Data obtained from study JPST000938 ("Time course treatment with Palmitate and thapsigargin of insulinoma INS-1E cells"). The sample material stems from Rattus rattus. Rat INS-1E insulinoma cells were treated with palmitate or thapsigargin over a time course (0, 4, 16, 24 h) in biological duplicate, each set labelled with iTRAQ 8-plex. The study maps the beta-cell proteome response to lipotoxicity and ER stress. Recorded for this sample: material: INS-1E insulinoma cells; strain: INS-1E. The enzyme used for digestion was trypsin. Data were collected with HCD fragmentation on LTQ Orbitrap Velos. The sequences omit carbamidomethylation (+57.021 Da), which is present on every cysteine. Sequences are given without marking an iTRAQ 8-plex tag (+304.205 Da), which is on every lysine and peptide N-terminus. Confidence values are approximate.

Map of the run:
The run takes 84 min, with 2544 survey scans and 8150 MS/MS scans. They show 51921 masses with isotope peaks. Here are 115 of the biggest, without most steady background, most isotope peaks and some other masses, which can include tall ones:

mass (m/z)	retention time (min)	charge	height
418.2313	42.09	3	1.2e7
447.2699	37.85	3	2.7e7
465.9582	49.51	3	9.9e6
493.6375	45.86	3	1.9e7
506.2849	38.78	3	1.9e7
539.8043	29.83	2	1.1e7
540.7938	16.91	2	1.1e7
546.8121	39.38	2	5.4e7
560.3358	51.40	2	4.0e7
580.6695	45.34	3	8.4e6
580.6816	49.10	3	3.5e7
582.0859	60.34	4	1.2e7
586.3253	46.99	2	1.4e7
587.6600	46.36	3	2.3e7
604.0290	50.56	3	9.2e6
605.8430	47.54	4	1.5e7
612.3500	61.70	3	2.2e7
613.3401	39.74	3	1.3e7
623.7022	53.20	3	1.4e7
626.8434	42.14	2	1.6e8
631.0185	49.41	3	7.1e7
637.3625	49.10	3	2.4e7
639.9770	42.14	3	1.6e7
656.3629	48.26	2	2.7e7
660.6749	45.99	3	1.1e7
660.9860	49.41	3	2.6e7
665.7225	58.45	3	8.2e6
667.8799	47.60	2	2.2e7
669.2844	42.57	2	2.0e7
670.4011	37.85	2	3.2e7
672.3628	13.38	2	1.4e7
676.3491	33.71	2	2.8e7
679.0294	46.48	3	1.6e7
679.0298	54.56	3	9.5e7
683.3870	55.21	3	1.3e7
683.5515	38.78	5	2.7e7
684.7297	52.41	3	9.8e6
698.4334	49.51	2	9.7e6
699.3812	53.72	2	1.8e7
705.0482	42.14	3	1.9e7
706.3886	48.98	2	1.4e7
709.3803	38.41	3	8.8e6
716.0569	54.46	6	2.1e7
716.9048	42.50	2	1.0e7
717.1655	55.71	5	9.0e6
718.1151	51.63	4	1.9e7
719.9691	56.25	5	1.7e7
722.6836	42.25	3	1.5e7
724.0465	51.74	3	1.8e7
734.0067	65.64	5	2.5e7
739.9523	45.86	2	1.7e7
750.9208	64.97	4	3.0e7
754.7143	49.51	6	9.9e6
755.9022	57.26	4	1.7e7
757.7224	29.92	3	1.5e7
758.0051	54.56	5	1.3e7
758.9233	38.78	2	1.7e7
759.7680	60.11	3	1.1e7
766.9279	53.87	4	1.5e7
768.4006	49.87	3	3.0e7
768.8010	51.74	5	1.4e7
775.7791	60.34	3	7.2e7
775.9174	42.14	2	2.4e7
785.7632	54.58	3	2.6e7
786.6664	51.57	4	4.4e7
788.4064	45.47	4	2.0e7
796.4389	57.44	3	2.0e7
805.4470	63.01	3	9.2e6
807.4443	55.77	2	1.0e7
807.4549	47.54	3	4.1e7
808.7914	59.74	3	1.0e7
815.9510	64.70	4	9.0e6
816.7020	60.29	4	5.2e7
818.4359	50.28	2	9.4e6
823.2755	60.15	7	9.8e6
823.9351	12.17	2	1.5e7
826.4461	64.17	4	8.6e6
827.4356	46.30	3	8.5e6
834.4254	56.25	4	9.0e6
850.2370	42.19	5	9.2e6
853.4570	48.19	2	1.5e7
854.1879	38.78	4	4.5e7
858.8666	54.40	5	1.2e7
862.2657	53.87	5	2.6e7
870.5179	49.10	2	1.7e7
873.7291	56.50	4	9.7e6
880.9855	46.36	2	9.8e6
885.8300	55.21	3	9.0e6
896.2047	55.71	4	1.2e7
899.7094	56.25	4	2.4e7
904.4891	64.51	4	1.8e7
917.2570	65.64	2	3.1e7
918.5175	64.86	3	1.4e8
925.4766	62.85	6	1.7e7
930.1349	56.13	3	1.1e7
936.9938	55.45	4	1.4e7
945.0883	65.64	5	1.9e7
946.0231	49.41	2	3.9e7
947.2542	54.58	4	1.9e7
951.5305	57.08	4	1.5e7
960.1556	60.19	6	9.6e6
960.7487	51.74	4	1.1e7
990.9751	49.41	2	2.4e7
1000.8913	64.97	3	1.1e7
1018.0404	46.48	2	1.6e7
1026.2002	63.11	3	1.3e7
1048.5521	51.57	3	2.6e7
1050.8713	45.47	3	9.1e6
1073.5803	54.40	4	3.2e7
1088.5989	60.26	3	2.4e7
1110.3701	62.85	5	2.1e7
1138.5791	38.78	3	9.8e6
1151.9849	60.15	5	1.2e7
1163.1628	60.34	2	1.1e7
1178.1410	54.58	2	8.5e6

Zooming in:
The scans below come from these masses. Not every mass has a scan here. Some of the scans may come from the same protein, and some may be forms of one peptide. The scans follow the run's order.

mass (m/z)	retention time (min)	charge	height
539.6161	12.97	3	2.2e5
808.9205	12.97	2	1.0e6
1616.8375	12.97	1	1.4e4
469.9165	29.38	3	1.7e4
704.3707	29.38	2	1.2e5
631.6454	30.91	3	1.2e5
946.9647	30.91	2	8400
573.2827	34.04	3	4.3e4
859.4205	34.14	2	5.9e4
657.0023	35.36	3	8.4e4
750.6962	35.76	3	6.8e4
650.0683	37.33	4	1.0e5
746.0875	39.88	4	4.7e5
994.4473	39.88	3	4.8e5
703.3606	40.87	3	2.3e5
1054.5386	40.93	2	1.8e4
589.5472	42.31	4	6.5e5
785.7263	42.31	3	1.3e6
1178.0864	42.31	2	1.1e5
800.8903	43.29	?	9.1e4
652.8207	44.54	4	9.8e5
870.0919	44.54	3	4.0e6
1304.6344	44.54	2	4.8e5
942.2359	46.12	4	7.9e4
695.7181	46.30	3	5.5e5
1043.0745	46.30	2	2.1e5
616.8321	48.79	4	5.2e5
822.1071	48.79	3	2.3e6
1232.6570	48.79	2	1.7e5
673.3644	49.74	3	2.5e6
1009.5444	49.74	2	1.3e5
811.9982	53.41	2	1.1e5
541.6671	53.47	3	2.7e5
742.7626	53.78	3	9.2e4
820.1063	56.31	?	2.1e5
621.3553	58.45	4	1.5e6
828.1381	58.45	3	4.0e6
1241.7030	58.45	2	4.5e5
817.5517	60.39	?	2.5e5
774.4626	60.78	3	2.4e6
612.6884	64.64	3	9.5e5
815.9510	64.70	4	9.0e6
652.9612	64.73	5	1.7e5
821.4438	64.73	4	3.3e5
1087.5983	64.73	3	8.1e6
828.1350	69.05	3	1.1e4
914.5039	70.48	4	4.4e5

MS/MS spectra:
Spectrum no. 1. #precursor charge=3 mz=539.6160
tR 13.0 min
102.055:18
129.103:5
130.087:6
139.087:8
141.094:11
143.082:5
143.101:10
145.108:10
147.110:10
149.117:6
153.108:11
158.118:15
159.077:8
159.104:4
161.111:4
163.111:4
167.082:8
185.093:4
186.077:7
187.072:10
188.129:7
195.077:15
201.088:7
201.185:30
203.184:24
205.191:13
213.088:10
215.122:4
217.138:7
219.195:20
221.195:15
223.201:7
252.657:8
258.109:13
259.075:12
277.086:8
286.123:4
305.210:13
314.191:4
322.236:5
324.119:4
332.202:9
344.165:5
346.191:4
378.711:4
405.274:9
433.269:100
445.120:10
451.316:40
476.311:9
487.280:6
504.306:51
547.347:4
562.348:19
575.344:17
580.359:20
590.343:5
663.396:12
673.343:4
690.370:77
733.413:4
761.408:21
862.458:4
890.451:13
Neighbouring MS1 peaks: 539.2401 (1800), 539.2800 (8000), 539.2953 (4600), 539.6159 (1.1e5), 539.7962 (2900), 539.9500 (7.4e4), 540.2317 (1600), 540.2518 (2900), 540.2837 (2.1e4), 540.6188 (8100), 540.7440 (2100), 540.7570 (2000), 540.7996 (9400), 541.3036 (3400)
Leading candidate: QAADAEM(+15.99)EK, probability 99%
Marked peaks:
immonium E 102.06
int AA 143.08
int AD-CO 159.08
int AD 187.07
int AE 201.09
int AAD 258.11
int EM(+15.99)-H2O 259.08
int EM(+15.99) 277.09
cleaved tag 305.21
a1 405.27
b1 433.27
y1 451.32
a2 476.31
b2-NH3 487.28
b2 504.31
a3 547.35
y2-H2O 562.35
b3 575.34
y2 580.36
y3-CH4SO 663.40
b4-NH3 673.34
b4 690.37
a5 733.41
b5 761.41
a6 862.46
b6 890.45

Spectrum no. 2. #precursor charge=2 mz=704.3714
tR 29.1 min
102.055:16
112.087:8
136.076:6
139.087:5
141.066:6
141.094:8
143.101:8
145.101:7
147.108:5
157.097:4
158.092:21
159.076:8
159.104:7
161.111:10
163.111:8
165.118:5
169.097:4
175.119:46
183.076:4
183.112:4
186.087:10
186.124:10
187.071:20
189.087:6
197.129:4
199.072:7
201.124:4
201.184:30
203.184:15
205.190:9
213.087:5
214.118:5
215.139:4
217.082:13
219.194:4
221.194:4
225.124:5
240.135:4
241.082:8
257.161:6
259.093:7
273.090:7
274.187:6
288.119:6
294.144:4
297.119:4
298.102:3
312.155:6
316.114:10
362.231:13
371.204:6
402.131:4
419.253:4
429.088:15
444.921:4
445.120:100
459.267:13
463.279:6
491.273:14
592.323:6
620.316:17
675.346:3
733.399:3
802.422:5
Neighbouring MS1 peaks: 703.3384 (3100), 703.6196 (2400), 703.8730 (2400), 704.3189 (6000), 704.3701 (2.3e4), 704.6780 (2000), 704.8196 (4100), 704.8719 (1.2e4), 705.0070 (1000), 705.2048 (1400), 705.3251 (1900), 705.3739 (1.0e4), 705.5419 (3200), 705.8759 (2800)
Leading candidate: GEELSEANVR, probability 99%
Marked peaks:
immonium E 102.06
immonium R-NH3 112.09
y1-NH3 158.09
y1 175.12
y2-NH3 257.16
y2 274.19
int SEA 288.12
b1 362.23
y3-NH3 371.20
y4 459.27
a2 463.28
b2 491.27
a3 592.32
b3 620.32
y6 675.35
b4 733.40
b5-H2O 802.42

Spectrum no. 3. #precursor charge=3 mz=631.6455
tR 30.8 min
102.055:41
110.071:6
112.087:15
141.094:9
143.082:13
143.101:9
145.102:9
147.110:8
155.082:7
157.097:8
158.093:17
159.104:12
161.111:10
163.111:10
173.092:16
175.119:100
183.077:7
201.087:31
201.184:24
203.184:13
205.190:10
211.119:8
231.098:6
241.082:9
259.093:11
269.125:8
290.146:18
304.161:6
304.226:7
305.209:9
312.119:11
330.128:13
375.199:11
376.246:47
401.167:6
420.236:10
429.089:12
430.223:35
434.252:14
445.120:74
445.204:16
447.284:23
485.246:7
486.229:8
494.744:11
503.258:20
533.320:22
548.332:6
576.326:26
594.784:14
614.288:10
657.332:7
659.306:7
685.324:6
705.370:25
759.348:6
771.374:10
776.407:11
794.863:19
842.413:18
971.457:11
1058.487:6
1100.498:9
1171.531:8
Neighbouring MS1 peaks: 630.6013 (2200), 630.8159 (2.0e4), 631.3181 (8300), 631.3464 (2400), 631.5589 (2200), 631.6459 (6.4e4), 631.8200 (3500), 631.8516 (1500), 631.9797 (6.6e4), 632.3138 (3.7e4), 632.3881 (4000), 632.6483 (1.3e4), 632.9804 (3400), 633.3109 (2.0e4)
Leading candidate: AAEEAEEAREQAER, probability 99%
Marked peaks:
immonium E 102.06
immonium R-NH3 112.09
y1-NH3 158.09
int AE-CO 173.09
y1 175.12
int AE-H2O 183.08
int AE 201.09
int EE-CO 231.10
int EE-H2O 241.08
int EE 259.09
y2 304.16
cleaved tag 305.21
int AEE-H2O 312.12
int AEE 330.13
y3 375.20
b1 376.25
int AEEA 401.17
y7 2+ 430.22
b2 447.28
y4-H2O 485.25
y4-NH3 486.23
y8 2+ 494.74
y4 503.26
a3 548.33
b3 576.33
y10 2+ 594.78
y5-H2O 614.29
y11 2+ 659.31
b4 705.37
y13 2+ 759.35
y6-NH3 771.37
b5 776.41
y7-NH3 842.41
y8-NH3 971.46
y9-NH3 1100.50
y10-NH3 1171.53

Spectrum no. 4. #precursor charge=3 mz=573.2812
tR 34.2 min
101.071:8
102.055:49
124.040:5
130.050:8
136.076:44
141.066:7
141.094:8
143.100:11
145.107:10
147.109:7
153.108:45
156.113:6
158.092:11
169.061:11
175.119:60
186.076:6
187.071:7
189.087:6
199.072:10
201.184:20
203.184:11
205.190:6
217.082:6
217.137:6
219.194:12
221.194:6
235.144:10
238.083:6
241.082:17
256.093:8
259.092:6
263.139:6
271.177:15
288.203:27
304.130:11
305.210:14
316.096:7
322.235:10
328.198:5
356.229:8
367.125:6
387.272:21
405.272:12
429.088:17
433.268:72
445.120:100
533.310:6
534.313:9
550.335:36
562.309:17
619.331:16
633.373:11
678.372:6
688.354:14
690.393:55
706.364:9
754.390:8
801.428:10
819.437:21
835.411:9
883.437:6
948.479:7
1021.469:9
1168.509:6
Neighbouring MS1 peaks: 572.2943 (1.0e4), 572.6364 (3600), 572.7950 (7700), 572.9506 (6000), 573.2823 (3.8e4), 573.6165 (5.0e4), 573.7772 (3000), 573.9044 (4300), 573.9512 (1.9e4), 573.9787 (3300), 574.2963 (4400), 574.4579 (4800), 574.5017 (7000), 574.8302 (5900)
Leading candidate: QEGSEEGM(+15.99)YVLR, probability 99%
Marked peaks:
immonium Q 101.07
immonium E 102.06
immonium Y 136.08
y1-NH3 158.09
y1 175.12
y2-NH3 271.18
y2 288.20
cleaved tag 305.21
y3 387.27
a1 405.27
b1 433.27
y4-NH3 533.31
a2 534.31
y4 550.34
b2 562.31
b3 619.33
y5-CH4SO 633.37
a4 678.37
b4-H2O 688.35
y6-CH4SO 690.39
b4 706.36
y6 754.39
y7-CH4SO 819.44
b5 835.41
y7 883.44
y8-CH4SO 948.48
b7 1021.47
b8 1168.51

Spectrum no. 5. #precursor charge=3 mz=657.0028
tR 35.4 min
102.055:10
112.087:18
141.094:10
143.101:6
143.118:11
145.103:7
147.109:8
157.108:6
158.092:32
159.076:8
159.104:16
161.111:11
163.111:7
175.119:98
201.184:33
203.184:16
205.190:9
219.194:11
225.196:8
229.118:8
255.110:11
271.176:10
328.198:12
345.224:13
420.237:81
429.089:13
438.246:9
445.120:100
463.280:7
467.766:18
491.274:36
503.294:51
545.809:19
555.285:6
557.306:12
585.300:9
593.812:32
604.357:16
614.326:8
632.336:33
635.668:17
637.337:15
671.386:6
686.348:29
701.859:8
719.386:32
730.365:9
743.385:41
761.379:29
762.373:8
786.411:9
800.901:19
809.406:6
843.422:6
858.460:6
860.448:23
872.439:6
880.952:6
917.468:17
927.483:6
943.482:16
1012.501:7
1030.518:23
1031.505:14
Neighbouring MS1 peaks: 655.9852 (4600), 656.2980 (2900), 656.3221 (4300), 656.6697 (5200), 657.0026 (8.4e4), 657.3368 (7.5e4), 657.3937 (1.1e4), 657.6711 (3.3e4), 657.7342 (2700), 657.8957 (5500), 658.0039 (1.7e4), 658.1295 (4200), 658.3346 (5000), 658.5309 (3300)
Leading candidate: DALDRSM(+15.99)VEEGTGLR, probability 99%
Marked peaks:
immonium E 102.06
immonium R-NH3 112.09
y1-H2O 157.11
y1-NH3 158.09
int GT 159.08
y1 175.12
int LD 229.12
y2-NH3 271.18
y3-NH3 328.20
y3 345.22
b1 420.24
b5 2+ 438.25
a2 463.28
b2 491.27
y5 503.29
b7 2+ 555.29
b3 604.36
y6-H2O 614.33
y6 632.34
prec-CH4SO 3+ 635.67
b4 719.39
y7 761.38
b11 2+ 762.37
y8-NH3 843.42
b5-NH3 858.46
y8 860.45
y9-CH4SO 943.48
y10-CH4SO 1030.52
y10-CH4SO isotope 1031.51

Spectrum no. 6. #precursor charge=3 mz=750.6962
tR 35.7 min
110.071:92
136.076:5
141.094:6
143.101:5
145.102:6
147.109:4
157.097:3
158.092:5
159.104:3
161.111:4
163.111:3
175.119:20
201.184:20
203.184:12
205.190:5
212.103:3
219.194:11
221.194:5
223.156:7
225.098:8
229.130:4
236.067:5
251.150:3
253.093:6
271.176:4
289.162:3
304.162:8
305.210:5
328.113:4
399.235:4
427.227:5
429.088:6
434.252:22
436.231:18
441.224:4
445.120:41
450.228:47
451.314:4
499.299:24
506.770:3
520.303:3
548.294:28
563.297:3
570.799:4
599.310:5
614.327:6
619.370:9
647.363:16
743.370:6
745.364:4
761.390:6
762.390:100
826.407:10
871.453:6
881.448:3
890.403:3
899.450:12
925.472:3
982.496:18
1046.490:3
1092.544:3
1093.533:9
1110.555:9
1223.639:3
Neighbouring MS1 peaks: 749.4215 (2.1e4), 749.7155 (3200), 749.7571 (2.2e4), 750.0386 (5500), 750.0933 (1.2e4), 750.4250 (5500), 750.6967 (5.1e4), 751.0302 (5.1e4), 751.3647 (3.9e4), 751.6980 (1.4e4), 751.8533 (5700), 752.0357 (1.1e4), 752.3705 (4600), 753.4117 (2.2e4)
Leading candidate: ENVDHIQGVM(+15.99)EDM(+15.99)QLR, probability 99%
Marked peaks:
immonium H 110.07
int GV 157.10
y1-NH3 158.09
y1 175.12
int HI-CO 223.16
int DH-CO 225.10
int HI 251.15
int DH 253.09
y2-NH3 271.18
cleaved tag 305.21
y3-NH3 399.24
b1 434.25
int HIQG 436.23
b5-H2O 2+ 441.22
b5 2+ 450.23
y4-CH4SO 499.30
b6 2+ 506.77
a2 520.30
b2 548.29
y4 563.30
b7 2+ 570.80
b8 2+ 599.31
y5-CH4SO 614.33
a3 619.37
b3 647.36
y6-CH4SO 743.37
b4-NH3 745.36
b4 762.39
a5 871.45
b5-H2O 881.45
y7-CH4SO 890.40
b5 899.45
y9-CH4SO 1046.49

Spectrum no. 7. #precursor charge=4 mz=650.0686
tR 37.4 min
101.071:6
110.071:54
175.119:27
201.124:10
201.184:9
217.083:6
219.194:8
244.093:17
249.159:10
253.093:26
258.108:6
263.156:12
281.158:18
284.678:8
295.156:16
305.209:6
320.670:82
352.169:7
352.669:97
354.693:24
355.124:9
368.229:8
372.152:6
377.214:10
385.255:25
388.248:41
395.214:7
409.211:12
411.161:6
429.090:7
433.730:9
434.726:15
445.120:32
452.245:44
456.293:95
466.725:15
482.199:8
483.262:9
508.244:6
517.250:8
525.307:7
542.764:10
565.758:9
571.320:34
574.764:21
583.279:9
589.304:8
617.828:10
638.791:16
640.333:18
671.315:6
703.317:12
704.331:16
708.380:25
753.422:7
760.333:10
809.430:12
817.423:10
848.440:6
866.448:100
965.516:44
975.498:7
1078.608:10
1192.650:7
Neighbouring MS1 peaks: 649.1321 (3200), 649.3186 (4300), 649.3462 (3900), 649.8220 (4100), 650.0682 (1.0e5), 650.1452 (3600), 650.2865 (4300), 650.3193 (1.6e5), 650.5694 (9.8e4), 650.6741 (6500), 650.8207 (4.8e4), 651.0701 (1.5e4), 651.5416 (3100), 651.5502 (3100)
Leading candidate: M(+15.99)HDLN(+0.98)TDQENLVGTHDAPIR, probability 98%
Marked peaks:
immonium Q 101.07
immonium H 110.07
y1 175.12
int N(+0.98)T 217.08
int DQ 244.09
int HD 253.09
int QE 258.11
b2 2+ 295.16
cleaved tag 305.21
b3 2+ 352.67
y6 2+ 354.69
y3-NH3 368.23
int QEN 372.15
y3 385.26
b4 2+ 409.21
int GTHD 411.16
y8 2+ 433.73
b1 452.25
y4 456.29
b5 2+ 466.73
y9 2+ 483.26
b6-H2O 2+ 508.24
b6 2+ 517.25
b2-CH4SO 525.31
b7-H2O 2+ 565.76
y5 571.32
b7 2+ 574.76
b2 589.30
b8 2+ 638.79
b3-CH4SO 640.33
b9 2+ 703.32
b3 704.33
y6 708.38
b4-CH4SO 753.42
b10 2+ 760.33
y7 809.43
b4 817.42
y8-H2O 848.44
y8 866.45
y9 965.52
y10 1078.61
y11 1192.65

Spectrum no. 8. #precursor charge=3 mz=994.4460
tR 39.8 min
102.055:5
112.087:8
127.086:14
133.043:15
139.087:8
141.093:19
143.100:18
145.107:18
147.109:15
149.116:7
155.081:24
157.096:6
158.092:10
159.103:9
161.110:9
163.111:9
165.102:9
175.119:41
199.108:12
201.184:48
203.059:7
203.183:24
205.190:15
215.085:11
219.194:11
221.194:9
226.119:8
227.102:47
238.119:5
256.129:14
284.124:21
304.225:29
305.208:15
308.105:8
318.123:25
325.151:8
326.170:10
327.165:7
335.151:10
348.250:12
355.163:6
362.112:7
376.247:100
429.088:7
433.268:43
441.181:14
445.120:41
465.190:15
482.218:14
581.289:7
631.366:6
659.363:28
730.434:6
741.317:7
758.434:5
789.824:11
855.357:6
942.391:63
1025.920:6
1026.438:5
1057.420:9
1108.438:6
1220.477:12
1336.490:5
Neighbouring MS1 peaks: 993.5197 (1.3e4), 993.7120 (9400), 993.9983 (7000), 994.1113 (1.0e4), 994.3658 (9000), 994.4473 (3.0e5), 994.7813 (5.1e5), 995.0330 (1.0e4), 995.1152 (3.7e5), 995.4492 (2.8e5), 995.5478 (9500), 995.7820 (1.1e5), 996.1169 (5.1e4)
Leading candidate: AGPEVSSPGTSESRDYDSNCVFCR, probability 99%
Marked peaks:
immonium E 102.06
immonium R-NH3 112.09
int GP-CO 127.09
immonium C(cam) 133.04
int GP 155.08
y1-NH3 158.09
y1 175.12
int PE-CO 199.11
int PE 227.10
int PGT-H2O 238.12
int PGT 256.13
int GPE 284.12
cleaved tag 305.21
int FC 308.11
y2-NH3 318.12
int PEV 326.17
y2 335.15
a1 348.25
int SNC 362.11
b1 376.25
b2 433.27
y3-NH3 465.19
y3 482.22
y4 581.29
a4 631.37
b4 659.36
a5 730.43
y5 741.32
b5 758.43
y12 2+ 789.82
y6 855.36
y7 942.39
y8 1057.42
y9 1220.48

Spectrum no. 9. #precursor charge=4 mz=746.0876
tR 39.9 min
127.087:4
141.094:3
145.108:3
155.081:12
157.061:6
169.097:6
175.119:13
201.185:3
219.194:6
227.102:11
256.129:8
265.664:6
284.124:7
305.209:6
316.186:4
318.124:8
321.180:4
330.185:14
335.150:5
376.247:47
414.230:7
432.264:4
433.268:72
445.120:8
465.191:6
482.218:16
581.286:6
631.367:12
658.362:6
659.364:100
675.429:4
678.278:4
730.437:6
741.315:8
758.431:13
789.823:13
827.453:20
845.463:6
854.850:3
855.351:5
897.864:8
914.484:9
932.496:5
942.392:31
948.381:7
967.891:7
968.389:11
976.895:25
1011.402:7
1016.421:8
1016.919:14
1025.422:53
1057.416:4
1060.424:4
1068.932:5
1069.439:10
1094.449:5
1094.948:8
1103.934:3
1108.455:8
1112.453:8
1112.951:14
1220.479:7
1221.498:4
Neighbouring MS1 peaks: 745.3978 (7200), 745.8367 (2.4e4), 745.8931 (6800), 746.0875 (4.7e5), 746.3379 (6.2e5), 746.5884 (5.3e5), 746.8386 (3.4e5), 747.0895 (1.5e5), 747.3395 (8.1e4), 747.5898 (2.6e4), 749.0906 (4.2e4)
Same neutral mass as scan 8, in a different charge state and at about the same time. Shared peaks include that scan's y3, y4, y5, y6, y7, y8, y9 and y12 2+.
Leading candidate: AGPEVSSPGTSESRDYDSNCVFCR, probability 99%
Marked peaks:
int GP-CO 127.09
int GP 155.08
y1 175.12
int PE 227.10
int PGT 256.13
int GPE 284.12
cleaved tag 305.21
y2-NH3 318.12
y2 335.15
b1 376.25
b2 433.27
y3-NH3 465.19
y3 482.22
y4 581.29
a4 631.37
b4 659.36
a5 730.44
y5 741.32
b5 758.43
y12 2+ 789.82
b6-H2O 827.45
b6 845.46
y6 855.35
y14 2+ 897.86
b7-H2O 914.48
b7 932.50
y7 942.39
y15 2+ 948.38
y16-H2O 2+ 967.89
y16-NH3 2+ 968.39
y16 2+ 976.90
y17-H2O 2+ 1016.42
y17-NH3 2+ 1016.92
y17 2+ 1025.42
y8 1057.42
y18-NH3 2+ 1060.42
y18 2+ 1068.93
y18 2+ isotope 1069.44
y19-NH3 2+ 1103.93
y19 2+ 1112.45
y19 2+ isotope 1112.95
y9 1220.48
y9 isotope 1221.50

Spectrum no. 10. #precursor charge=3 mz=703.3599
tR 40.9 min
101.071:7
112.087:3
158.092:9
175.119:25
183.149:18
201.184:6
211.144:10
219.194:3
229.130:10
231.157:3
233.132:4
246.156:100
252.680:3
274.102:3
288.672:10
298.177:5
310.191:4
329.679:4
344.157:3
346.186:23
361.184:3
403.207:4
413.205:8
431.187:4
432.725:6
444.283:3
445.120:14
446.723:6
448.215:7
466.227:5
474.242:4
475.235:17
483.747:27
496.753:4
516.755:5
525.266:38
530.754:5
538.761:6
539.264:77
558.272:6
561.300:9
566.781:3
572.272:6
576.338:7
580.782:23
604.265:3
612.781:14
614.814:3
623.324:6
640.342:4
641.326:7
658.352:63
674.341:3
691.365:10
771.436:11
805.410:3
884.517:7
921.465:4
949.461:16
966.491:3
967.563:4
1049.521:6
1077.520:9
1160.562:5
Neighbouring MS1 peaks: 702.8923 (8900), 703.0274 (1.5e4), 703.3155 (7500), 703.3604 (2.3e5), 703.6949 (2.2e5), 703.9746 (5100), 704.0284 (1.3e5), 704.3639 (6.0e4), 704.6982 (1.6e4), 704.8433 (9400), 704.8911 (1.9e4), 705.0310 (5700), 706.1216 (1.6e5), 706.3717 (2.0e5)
Leading candidate: RDDNSGQM(+15.99)LLPLSDAR, probability 99%
Marked peaks:
immonium Q 101.07
immonium R-NH3 112.09
y1-NH3 158.09
y1 175.12
int LP-CO 183.15
int LP 211.14
y2-NH3 229.13
b1 2+ 231.16
y2 246.16
int SDA 274.10
b2 2+ 288.67
int PLS 298.18
y6 2+ 329.68
y3-NH3 344.16
b3 2+ 346.19
y3 361.18
b4 2+ 403.21
int PLSD 413.21
y4-NH3 431.19
b5 2+ 446.72
y4 448.22
b6-H2O 2+ 466.23
b6 2+ 475.24
b7-NH3 2+ 530.75
b7 2+ 539.26
y5 561.30
b2 576.34
b8-NH3 2+ 604.27
b8 2+ 612.78
y6-H2O 640.34
y6-NH3 641.33
y6 658.35
b3-NH3 674.34
b3 691.37
y7 771.44
b4 805.41
y8 884.52
a6 921.47
b6 949.46
y9-CH4SO 967.56
a7 1049.52
b7 1077.52
b8-CH4SO 1160.56

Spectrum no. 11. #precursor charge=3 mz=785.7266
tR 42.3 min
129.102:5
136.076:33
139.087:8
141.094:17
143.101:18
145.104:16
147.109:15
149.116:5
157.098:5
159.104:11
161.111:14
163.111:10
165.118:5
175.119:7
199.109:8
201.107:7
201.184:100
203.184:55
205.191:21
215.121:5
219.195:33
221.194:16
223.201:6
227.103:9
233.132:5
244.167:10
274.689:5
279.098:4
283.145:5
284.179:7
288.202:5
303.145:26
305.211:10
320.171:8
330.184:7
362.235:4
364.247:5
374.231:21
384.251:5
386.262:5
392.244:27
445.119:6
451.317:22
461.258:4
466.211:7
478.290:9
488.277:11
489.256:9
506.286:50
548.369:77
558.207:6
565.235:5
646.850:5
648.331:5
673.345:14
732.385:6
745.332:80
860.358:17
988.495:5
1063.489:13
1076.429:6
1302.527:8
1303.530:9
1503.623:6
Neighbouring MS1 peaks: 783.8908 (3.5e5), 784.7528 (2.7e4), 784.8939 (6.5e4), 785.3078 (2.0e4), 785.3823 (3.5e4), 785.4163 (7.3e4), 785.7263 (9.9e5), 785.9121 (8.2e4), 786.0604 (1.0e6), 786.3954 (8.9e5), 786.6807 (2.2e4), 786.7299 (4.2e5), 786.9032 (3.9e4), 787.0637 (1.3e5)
Leading candidate: SNPETDDYRYFDPK, probability 90%
Marked peaks:
immonium Y 136.08
y2 2+ 274.69
cleaved tag 305.21
a1 364.25
b1 392.24
y1 451.32
a2 478.29
b2-H2O 488.28
b2-NH3 489.26
b2 506.29
y2 548.37
int PETDD 558.21
y7 2+ 646.85
b4 732.39
b7 1063.49

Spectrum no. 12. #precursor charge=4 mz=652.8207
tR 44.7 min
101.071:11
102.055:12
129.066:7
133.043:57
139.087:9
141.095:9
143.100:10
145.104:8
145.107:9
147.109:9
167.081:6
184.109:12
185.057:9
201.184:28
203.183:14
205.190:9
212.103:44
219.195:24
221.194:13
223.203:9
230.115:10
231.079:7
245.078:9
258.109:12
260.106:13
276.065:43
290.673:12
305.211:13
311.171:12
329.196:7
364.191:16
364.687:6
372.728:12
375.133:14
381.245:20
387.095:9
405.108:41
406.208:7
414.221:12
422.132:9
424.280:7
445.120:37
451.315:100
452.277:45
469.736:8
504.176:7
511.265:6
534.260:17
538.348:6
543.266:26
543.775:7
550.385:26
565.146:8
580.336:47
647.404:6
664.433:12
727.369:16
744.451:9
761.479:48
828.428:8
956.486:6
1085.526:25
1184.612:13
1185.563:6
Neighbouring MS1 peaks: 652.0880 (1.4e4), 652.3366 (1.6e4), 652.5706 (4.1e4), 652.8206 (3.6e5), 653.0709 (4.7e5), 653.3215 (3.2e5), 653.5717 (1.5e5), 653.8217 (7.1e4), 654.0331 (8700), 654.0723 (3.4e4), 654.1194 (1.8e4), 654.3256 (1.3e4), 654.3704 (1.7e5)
Leading candidate: FQM(+15.99)TQEVVCDECPNVK, probability 99%
Marked peaks:
immonium Q 101.07
immonium E 102.06
immonium C(cam) 133.04
cleaved tag 305.21
int PNV 311.17
y4-NH3 2+ 372.73
int VCD 375.13
y4 2+ 381.25
int CDE-H2O 387.10
int CDE 405.11
a1 424.28
y1 451.32
b1 452.28
int VCDE 504.18
y2 550.39
int CDEC 565.15
b2 580.34
y3-NH3 647.40
y3 664.43
b3 727.37
y4-NH3 744.45
y4 761.48
b4 828.43
b5 956.49
b6 1085.53
b7 1184.61

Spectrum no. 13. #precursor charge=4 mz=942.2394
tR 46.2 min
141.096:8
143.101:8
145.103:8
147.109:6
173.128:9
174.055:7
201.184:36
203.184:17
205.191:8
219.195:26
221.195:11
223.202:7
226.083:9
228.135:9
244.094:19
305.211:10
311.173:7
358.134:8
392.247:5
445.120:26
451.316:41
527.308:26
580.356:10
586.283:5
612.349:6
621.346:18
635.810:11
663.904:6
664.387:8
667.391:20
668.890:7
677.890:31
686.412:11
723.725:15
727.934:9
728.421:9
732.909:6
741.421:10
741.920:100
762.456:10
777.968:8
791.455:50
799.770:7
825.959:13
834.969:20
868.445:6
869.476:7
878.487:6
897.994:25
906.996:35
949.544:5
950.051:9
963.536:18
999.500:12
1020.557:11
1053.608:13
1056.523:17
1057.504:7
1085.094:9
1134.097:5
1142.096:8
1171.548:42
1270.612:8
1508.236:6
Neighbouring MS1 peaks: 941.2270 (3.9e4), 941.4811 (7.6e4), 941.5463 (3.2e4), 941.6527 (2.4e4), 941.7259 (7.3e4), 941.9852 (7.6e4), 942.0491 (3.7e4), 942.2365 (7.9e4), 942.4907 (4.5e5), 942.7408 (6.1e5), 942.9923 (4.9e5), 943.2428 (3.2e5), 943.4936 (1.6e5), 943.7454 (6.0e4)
Leading candidate: SGKGDSTLQVSSGLNENITVNGGGW(+31.99)SEK, probability 85%
Marked peaks:
int NE-H2O 226.08
int QV 228.14
int NE 244.09
cleaved tag 305.21
int NEN 358.13
b1 392.25
y1 451.32
b5 2+ 527.31
y2 580.36
b7-H2O 2+ 612.35
b7 2+ 621.35
y3 667.39
b8-H2O 2+ 668.89
b8 2+ 677.89
b9-H2O 2+ 732.91
b9 2+ 741.92
b10 2+ 791.46
b11-H2O 2+ 825.96
b11 2+ 834.97
b12-H2O 2+ 869.48
b12 2+ 878.49
b13-H2O 2+ 897.99
b13 2+ 907.00
b14 2+ 963.54
y6 999.50
b15 2+ 1020.56
b5 1053.61
y7 1056.52
b17 2+ 1142.10

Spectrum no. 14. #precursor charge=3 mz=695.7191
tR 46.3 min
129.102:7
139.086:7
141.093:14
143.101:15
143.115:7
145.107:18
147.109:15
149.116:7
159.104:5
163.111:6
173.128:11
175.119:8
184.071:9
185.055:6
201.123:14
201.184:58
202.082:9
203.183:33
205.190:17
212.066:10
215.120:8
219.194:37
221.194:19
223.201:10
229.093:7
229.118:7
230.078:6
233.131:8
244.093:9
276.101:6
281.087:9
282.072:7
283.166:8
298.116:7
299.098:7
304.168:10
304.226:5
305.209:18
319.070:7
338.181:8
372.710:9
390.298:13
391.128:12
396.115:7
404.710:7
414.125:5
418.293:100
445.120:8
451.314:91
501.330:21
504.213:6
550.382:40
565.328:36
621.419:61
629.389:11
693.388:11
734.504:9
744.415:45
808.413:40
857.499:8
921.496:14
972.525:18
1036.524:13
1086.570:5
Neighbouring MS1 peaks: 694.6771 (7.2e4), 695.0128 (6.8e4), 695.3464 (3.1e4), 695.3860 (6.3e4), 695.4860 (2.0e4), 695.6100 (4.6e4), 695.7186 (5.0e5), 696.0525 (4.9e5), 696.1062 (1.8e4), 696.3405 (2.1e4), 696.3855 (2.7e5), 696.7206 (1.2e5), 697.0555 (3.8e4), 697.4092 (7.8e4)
Leading candidate: LM(+15.99)QDLDNNSIAVK, probability 99%
Marked peaks:
int SI-CO 173.13
int NS-H2O 184.07
int SI 201.12
int NS 202.08
int NN 229.09
int DL 229.12
int DN 230.08
int QD 244.09
int M(+15.99)Q 276.10
cleaved tag 305.21
a1 390.30
int M(+15.99)QD 391.13
b1 418.29
y1 451.31
b2-CH4SO 501.33
int M(+15.99)QDL 504.21
y2 550.38
b2 565.33
y3 621.42
b3-CH4SO 629.39
b3 693.39
y4 734.50
b4-CH4SO 744.42
b4 808.41
b5-CH4SO 857.50
b5 921.50
b6-CH4SO 972.53
b6 1036.52
b7-CH4SO 1086.57

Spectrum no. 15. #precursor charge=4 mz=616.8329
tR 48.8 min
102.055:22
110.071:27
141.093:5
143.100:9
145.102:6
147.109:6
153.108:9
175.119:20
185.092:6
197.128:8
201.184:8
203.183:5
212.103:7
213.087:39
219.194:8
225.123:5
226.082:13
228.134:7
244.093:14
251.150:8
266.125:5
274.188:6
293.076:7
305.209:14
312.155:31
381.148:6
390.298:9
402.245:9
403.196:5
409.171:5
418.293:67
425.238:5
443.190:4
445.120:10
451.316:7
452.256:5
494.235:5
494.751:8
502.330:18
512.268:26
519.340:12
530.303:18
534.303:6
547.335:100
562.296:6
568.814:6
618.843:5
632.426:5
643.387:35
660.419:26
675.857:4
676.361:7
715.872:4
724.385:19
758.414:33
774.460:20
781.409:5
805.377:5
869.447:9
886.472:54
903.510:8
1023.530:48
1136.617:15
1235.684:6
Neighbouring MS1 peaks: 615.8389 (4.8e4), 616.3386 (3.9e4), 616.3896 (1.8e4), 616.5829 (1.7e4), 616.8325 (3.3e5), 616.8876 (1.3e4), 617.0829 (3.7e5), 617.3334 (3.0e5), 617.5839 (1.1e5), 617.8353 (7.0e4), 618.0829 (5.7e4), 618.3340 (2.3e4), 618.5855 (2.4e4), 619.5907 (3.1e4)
Leading candidate: LELNENPDVLHQDIQQVR, probability 99%
Marked peaks:
immonium E 102.06
immonium H 110.07
y1 175.12
int PD-CO 185.09
int NP 212.10
int PD 213.09
int NE-H2O 226.08
int LN 228.13
int NE 244.09
int LH 251.15
int HQ 266.13
y2 274.19
cleaved tag 305.21
int PDV 312.16
int HQD 381.15
a1 390.30
y3 402.25
b1 418.29
int PDVL 425.24
int LHQD 494.24
y8 2+ 512.27
a2 519.34
y4 530.30
b2 547.34
int PDVLH 562.30
y9 2+ 568.81
a3 632.43
y5 643.39
b3 660.42
y11 2+ 675.86
y11 2+ isotope 676.36
y12-NH3 2+ 715.87
y12 2+ 724.39
y6 758.41
b4 774.46
y13 2+ 781.41
y7-NH3 869.45
y7 886.47
b5 903.51
y8 1023.53
y9 1136.62
y10 1235.68

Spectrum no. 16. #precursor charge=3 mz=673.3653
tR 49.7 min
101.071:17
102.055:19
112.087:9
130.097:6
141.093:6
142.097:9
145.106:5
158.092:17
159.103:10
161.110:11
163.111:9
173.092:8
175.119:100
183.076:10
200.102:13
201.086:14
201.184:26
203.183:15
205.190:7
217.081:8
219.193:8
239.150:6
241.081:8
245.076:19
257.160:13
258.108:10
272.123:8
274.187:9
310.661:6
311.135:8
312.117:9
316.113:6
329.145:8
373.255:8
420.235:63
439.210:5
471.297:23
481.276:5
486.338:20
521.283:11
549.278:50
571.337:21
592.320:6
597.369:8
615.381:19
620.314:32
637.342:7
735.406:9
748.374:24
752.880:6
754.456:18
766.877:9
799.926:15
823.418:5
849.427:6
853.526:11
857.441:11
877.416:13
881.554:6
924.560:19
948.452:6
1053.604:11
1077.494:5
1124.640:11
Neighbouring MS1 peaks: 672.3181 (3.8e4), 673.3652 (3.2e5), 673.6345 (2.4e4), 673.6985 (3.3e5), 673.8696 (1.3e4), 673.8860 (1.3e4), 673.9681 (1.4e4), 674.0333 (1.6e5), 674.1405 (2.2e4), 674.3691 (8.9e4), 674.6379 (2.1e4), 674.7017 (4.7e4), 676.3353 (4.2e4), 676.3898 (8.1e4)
Leading candidate: DEAQEAEAVRELVVR, probability 99%
Marked peaks:
immonium Q 101.07
immonium E 102.06
immonium R-NH3 112.09
y1-NH3 158.09
int EA-CO 173.09
y1 175.12
int EA-H2O 183.08
int AQ 200.10
int EA 201.09
y2-NH3 257.16
int QE 258.11
int AEA 272.12
y2 274.19
int EAQ-H2O 311.14
int EAQ 329.15
y3 373.26
b1 420.24
y8 2+ 471.30
y4 486.34
a2 521.28
b2 549.28
y10 2+ 571.34
a3 592.32
y5-H2O 597.37
y5 615.38
b3 620.31
y13 2+ 735.41
b4 748.37
y6-NH3 754.46
b11 2+ 766.88
y14 2+ 799.93
b12 2+ 823.42
a5 849.43
y7-NH3 853.53
b5 877.42
y8-NH3 924.56
b6 948.45
y9-NH3 1053.60
b7 1077.49
y10-NH3 1124.64

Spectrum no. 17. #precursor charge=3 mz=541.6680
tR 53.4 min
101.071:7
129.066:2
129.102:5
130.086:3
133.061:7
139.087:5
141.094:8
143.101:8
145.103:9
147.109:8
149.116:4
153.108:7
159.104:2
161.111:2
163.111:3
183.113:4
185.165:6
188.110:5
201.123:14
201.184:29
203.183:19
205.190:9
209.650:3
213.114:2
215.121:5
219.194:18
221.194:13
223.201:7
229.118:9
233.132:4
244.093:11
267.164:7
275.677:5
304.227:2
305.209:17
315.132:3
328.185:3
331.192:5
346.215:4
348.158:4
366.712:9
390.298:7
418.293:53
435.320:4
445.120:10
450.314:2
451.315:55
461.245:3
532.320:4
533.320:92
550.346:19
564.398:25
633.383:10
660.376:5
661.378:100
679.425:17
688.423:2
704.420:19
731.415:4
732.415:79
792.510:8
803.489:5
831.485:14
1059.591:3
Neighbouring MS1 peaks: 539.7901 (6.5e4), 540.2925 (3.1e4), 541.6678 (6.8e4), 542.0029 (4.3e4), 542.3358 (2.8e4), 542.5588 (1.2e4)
Leading candidate: LDQAVLDLK, probability 99%
Marked peaks:
immonium Q 101.07
int LD-CO 201.12
int LD 229.12
int DQ 244.09
cleaved tag 305.21
int DQA 315.13
int VLD 328.19
a1 390.30
b1 418.29
y1 451.32
b2 533.32
y2 564.40
a3 633.38
b3 661.38
y3 679.43
a4 704.42
b4 732.42
y4 792.51
a5 803.49
b5 831.49
b7 1059.59

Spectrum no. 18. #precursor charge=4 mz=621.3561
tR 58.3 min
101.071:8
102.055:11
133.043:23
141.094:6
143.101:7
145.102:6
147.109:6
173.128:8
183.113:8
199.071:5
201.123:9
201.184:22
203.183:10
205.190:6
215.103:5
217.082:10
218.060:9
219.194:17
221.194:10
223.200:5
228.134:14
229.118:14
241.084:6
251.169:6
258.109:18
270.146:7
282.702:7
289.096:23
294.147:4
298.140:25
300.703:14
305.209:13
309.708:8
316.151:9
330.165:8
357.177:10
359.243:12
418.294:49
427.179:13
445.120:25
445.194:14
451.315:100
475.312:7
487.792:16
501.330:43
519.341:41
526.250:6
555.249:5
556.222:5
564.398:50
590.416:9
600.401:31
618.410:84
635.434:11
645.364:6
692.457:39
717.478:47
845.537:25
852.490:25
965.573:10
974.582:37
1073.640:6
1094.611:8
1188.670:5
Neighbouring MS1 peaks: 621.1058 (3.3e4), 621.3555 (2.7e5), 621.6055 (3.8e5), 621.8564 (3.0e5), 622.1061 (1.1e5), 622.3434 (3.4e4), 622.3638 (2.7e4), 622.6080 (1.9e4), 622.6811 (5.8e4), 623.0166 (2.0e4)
Leading candidate: ITVVQEVDTVEICGALK, probability 99%
Marked peaks:
immonium Q 101.07
immonium E 102.06
immonium C(cam) 133.04
int TV-CO 173.13
int TV-H2O 183.11
int DT-H2O 199.07
int TV 201.12
int VD 215.10
int DT 217.08
int CG 218.06
int VQ 228.13
int EV 229.12
int QE 258.11
y2 2+ 282.70
int CGA 289.10
int VDT-H2O 298.14
cleaved tag 305.21
y3-NH3 2+ 309.71
int VDT 316.15
int TVE 330.17
int VQE 357.18
b1 418.29
int EVDT 445.19
y1 451.32
b2-H2O 501.33
b2 519.34
y2 564.40
a3 590.42
b3-H2O 600.40
b3 618.41
y3 635.43
y4 692.46
b4 717.48
b5 845.54
y5 852.49
y6 965.57
b6 974.58
b7 1073.64
y7 1094.61
b8 1188.67

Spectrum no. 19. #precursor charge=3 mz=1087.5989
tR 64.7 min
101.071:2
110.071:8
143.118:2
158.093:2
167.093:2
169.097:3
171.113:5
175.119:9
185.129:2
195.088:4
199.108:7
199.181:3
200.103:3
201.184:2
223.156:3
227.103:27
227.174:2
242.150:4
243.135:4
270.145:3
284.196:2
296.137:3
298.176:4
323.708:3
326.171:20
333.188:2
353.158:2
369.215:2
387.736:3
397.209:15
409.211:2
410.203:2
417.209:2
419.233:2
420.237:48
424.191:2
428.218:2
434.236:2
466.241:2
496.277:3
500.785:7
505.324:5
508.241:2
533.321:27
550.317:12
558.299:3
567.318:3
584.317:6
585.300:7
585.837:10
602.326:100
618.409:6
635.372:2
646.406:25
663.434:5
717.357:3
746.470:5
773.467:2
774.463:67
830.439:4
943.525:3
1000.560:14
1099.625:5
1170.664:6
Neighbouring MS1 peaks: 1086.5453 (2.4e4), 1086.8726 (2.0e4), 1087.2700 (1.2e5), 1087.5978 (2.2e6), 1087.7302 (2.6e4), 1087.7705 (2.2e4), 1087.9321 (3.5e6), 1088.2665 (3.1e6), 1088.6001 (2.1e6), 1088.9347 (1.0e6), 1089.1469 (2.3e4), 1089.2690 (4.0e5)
Leading candidate: DLLQPEVAVALLEAQAGTGHIIDPATSAR, probability 99%
Marked peaks:
immonium Q 101.07
immonium H 110.07
int VA-CO 143.12
y1-NH3 158.09
int GH-CO 167.09
int PA 169.10
int VA 171.11
y1 175.12
int AL 185.13
int GH 195.09
int PE-CO 199.11
int LL-CO 199.18
int AQ 200.10
int PE 227.10
int LL 227.17
int LQ 242.15
int LE 243.14
int PAT 270.15
int VAL 284.20
int TGH 296.14
int PEV 326.17
y3 333.19
int GTGH 353.16
int PEVA 397.21
y4-NH3 417.21
b1 420.24
int PATSA 428.22
y4 434.24
int PEVAV 496.28
a2 505.32
b2 533.32
int PEVAVA 567.32
y6-H2O 584.32
y6-NH3 585.30
y6 602.33
a3 618.41
b3 646.41
y7 717.36
a4 746.47
b4 774.46
y8 830.44
y9 943.53
b6 1000.56
b7 1099.63
b8 1170.66

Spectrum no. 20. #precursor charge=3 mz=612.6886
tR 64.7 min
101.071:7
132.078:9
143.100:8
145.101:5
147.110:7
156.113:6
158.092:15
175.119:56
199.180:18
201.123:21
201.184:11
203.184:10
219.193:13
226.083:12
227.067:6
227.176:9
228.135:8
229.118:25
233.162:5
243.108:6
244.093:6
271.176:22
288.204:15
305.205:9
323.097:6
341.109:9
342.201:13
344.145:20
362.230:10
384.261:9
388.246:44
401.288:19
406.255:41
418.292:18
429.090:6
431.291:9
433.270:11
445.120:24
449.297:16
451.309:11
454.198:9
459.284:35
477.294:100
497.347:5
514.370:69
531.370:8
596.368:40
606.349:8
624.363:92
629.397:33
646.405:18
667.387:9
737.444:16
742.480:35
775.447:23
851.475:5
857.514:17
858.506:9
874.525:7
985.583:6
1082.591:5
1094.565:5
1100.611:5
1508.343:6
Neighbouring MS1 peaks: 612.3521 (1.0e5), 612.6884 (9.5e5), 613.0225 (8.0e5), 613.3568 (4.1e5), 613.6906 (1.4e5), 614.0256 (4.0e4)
Leading candidate: TAFLNQDLDLLLR, probability 99%
Marked peaks:
immonium Q 101.07
y1-NH3 158.09
y1 175.12
int LL-CO 199.18
int DL-CO 201.12
int LL 227.18
int LN 228.14
int DL 229.12
int NQ 243.11
int QD 244.09
y2-NH3 271.18
y2 288.20
int LDL 342.20
int DLD 344.15
y3-NH3 384.26
y3 401.29
b1 406.26
a2 449.30
b2-H2O 459.28
b2 477.29
y4-NH3 497.35
y4 514.37
a3 596.37
b3-H2O 606.35
b3 624.36
y5 629.40
b4 737.44
y6 742.48
b5 851.48
y7 857.51
y7 isotope 858.51
y8 985.58
y9-NH3 1082.59
b7 1094.57

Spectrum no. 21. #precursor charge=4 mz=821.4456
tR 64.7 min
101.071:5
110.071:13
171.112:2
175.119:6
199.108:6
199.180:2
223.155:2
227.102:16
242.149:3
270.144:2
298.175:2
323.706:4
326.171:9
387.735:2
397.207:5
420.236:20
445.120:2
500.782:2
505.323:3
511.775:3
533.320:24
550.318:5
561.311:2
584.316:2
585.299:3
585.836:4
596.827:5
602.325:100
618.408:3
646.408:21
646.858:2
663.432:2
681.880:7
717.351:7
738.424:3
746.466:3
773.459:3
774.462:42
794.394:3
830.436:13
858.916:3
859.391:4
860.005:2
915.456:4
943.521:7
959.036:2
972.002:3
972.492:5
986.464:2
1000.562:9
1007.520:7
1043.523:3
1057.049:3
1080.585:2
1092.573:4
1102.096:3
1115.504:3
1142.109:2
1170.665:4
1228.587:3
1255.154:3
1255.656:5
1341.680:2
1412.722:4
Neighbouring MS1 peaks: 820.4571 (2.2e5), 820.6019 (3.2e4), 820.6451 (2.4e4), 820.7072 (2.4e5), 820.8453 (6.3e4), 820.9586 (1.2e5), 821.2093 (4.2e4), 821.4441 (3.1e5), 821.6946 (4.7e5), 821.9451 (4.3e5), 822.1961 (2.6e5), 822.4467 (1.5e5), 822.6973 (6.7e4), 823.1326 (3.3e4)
Compared with scan 19, the neutral mass is about 21.98 Da heavier. The peaks in common include scan 19's b4, b6, b8, y1, y6, y7, y8 and y9.
Leading candidate: DLLQPEVAVALLEAQAGTGHIIDPATSAR, carrying a sodium ion in place of a proton (+21.982 Da) at an undetermined site, probability 90%
Marked peaks:
immonium Q 101.07
immonium H 110.07
int VA 171.11
y1 175.12
int PE-CO 199.11
int PE 227.10
int LQ 242.15
int PAT 270.14
int PEV 326.17
int PEVA 397.21
b1 420.24
b2 533.32
y6-H2O 584.32
y6-NH3 585.30
y6 602.33
a3 618.41
b3 646.41
y7 717.35
a4 746.47
b4 774.46
y8 830.44
y17 2+ 858.92
y18 2+ 915.46
y9 943.52
y19 2+ 972.00
y19 2+ isotope 972.49
b6 1000.56
y20 2+ 1007.52
y21 2+ 1057.05
y10 1080.59
y22 2+ 1092.57
y23 2+ 1142.11
b8 1170.67
y25 2+ 1255.15
y25 2+ isotope 1255.66

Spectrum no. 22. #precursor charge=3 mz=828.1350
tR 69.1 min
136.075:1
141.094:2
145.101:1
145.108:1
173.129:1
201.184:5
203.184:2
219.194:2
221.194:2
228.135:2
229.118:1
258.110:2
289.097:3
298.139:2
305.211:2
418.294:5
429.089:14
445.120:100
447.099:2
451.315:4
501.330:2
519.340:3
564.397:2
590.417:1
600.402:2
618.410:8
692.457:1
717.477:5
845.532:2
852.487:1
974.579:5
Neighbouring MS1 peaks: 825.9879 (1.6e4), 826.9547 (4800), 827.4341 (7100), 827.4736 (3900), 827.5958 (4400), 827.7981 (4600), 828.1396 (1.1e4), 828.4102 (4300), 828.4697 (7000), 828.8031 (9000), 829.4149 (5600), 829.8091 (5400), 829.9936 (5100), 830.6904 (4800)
The same neutral mass as scan 18, in a different charge state, but 11 min later. The peaks in common include scan 18's b3, b4, b5, b6, y1, y2, y4 and y5.
Leading candidate: ITVVQEVDTVEICGALK, probability 99%
Marked peaks:
int CGA 289.10
cleaved tag 305.21
b1 418.29
y1 451.32
b2-H2O 501.33
b2 519.34
y2 564.40
a3 590.42
b3-H2O 600.40
b3 618.41
y4 692.46
b4 717.48
b5 845.53
y5 852.49
b6 974.58

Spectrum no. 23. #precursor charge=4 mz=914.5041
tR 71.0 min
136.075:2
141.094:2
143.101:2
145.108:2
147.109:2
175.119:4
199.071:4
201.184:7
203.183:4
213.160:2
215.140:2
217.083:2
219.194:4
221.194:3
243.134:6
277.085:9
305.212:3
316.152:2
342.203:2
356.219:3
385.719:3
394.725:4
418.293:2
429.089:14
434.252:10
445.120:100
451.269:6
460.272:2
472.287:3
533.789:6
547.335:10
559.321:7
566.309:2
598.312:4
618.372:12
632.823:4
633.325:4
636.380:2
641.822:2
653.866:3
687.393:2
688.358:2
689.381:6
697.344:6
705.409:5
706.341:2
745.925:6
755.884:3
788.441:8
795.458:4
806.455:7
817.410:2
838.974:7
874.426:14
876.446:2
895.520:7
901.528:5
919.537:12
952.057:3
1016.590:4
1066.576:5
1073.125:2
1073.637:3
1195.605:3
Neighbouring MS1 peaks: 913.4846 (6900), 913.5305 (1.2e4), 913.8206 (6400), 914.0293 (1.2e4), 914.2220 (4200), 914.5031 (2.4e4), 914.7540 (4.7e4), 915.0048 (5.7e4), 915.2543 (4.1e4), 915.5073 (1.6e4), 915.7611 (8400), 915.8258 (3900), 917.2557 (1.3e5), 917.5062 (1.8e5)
Leading candidate: EIASTLM(+15.99)ESEVLEILSVLAKGEESPVTR, probability 99%
Marked peaks:
y1 175.12
cleaved tag 305.21
int SEV 316.15
int EVL 342.20
int LEI 356.22
b1 434.25
y4 472.29
b2 547.34
y5 559.32
b3 618.37
y9 2+ 653.87
b4-H2O 687.39
y6 688.36
y10 2+ 689.38
b4 705.41
y11 2+ 745.93
b5-H2O 788.44
y12 2+ 795.46
b5 806.46
y7 817.41
y13 2+ 838.97
y8 874.43
y14 2+ 895.52
b6-H2O 901.53
b6 919.54
y15 2+ 952.06
y16 2+ 1016.59
b7 1066.58
y17 2+ 1073.13
y17 2+ isotope 1073.64
b8 1195.61

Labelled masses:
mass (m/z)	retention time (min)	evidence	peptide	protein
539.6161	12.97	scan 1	QAADAEM(+15.99)EK	Plec
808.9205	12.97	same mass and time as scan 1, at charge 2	QAADAEM(+15.99)EK	Plec
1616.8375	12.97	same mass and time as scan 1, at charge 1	QAADAEM(+15.99)EK	Plec
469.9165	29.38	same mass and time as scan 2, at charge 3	GEELSEANVR	Dctn1
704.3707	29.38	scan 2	GEELSEANVR	Dctn1
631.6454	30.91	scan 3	AAEEAEEAREQAER	Plec
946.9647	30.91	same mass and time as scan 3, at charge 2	AAEEAEEAREQAER	Plec
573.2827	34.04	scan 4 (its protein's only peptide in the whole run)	QEGSEEGM(+15.99)YVLR	Jak1 (rests on one peptide)
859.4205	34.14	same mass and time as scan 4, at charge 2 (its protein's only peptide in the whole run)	QEGSEEGM(+15.99)YVLR	Jak1 (rests on one peptide)
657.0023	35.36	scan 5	DALDRSM(+15.99)VEEGTGLR	Plec
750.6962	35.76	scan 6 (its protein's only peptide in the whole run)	ENVDHIQGVM(+15.99)EDM(+15.99)QLR	Sestd1 (rests on one peptide)
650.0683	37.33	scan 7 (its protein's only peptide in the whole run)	M(+15.99)HDLN(+0.98)TDQENLVGTHDAPIR	Bub3 (rests on one peptide)
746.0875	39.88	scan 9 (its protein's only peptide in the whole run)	AGPEVSSPGTSESRDYDSNCVFCR	Hint3 (rests on one peptide)
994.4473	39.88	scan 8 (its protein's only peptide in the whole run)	AGPEVSSPGTSESRDYDSNCVFCR	Hint3 (rests on one peptide)
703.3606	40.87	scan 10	RDDNSGQM(+15.99)LLPLSDAR	Plec
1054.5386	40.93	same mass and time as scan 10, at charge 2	RDDNSGQM(+15.99)LLPLSDAR	Plec
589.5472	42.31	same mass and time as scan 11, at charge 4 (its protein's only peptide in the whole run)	SNPETDDYRYFDPK	Scfd1 (rests on one peptide)
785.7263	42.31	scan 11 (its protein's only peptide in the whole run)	SNPETDDYRYFDPK	Scfd1 (rests on one peptide)
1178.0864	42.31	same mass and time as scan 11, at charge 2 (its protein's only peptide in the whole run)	SNPETDDYRYFDPK	Scfd1 (rests on one peptide)
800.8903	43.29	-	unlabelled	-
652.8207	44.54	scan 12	FQM(+15.99)TQEVVCDECPNVK	Dnajb11
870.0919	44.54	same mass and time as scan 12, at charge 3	FQM(+15.99)TQEVVCDECPNVK	Dnajb11
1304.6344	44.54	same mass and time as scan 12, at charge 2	FQM(+15.99)TQEVVCDECPNVK	Dnajb11
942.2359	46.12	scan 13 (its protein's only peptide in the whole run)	SGKGDSTLQVSSGLNENITVNGGGW(+31.99)SEK	Mtdh (rests on one peptide)
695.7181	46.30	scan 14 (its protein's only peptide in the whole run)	LM(+15.99)QDLDNNSIAVK	Pcm1 (rests on one peptide)
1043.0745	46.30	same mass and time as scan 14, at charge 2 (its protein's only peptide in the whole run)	LM(+15.99)QDLDNNSIAVK	Pcm1 (rests on one peptide)
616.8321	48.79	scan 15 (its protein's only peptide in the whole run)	LELNENPDVLHQDIQQVR	Clvs1 (rests on one peptide)
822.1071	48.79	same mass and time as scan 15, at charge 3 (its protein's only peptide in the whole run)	LELNENPDVLHQDIQQVR	Clvs1 (rests on one peptide)
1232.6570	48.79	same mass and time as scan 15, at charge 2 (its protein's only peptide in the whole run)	LELNENPDVLHQDIQQVR	Clvs1 (rests on one peptide)
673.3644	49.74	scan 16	DEAQEAEAVRELVVR	Naglu
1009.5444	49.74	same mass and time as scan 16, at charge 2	DEAQEAEAVRELVVR	Naglu
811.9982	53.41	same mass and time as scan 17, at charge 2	LDQAVLDLK	Unc45a
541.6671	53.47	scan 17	LDQAVLDLK	Unc45a
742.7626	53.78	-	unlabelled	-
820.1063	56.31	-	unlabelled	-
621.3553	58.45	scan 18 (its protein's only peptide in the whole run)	ITVVQEVDTVEICGALK	Gpd1 (rests on one peptide)
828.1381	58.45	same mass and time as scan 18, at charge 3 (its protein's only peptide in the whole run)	ITVVQEVDTVEICGALK	Gpd1 (rests on one peptide)
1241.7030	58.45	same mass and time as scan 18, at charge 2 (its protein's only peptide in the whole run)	ITVVQEVDTVEICGALK	Gpd1 (rests on one peptide)
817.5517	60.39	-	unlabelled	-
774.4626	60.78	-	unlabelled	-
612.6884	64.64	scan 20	TAFLNQDLDLLLR	Naglu
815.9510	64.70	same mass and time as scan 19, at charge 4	DLLQPEVAVALLEAQAGTGHIIDPATSAR	Plec
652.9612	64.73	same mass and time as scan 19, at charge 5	DLLQPEVAVALLEAQAGTGHIIDPATSAR	Plec
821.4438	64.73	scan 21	DLLQPEVAVALLEAQAGTGHIIDPATSAR with a sodium ion in place of a proton (+21.982 Da); the site is not settled	Plec
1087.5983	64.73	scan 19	DLLQPEVAVALLEAQAGTGHIIDPATSAR	Plec
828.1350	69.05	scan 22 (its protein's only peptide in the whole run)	ITVVQEVDTVEICGALK	Gpd1 (rests on one peptide)
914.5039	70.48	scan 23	EIASTLM(+15.99)ESEVLEILSVLAKGEESPVTR	Unc45a

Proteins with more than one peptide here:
- Scans 1, 3, 5, 10, 19 and 21: 5 peptides of Plectin (Plec, P30427, Rattus norvegicus). These scans cover residues 2229-2242, 2301-2309, 3187-3215, 4006-4021 and 4588-4602 of its 4687 residues.
- Scans 16 and 20: 2 peptides of Alpha-N-acetylglucosaminidase (Naglu, D3ZZL3, Rattus norvegicus). These scans cover residues 22-36 and 579-591 of its 739 residues.
- Scans 17 and 23: 2 peptides of Protein unc-45 homolog A (Unc45a, Q32PZ3, Rattus norvegicus). These scans cover residues 108-116 and 895-922 of its 944 residues.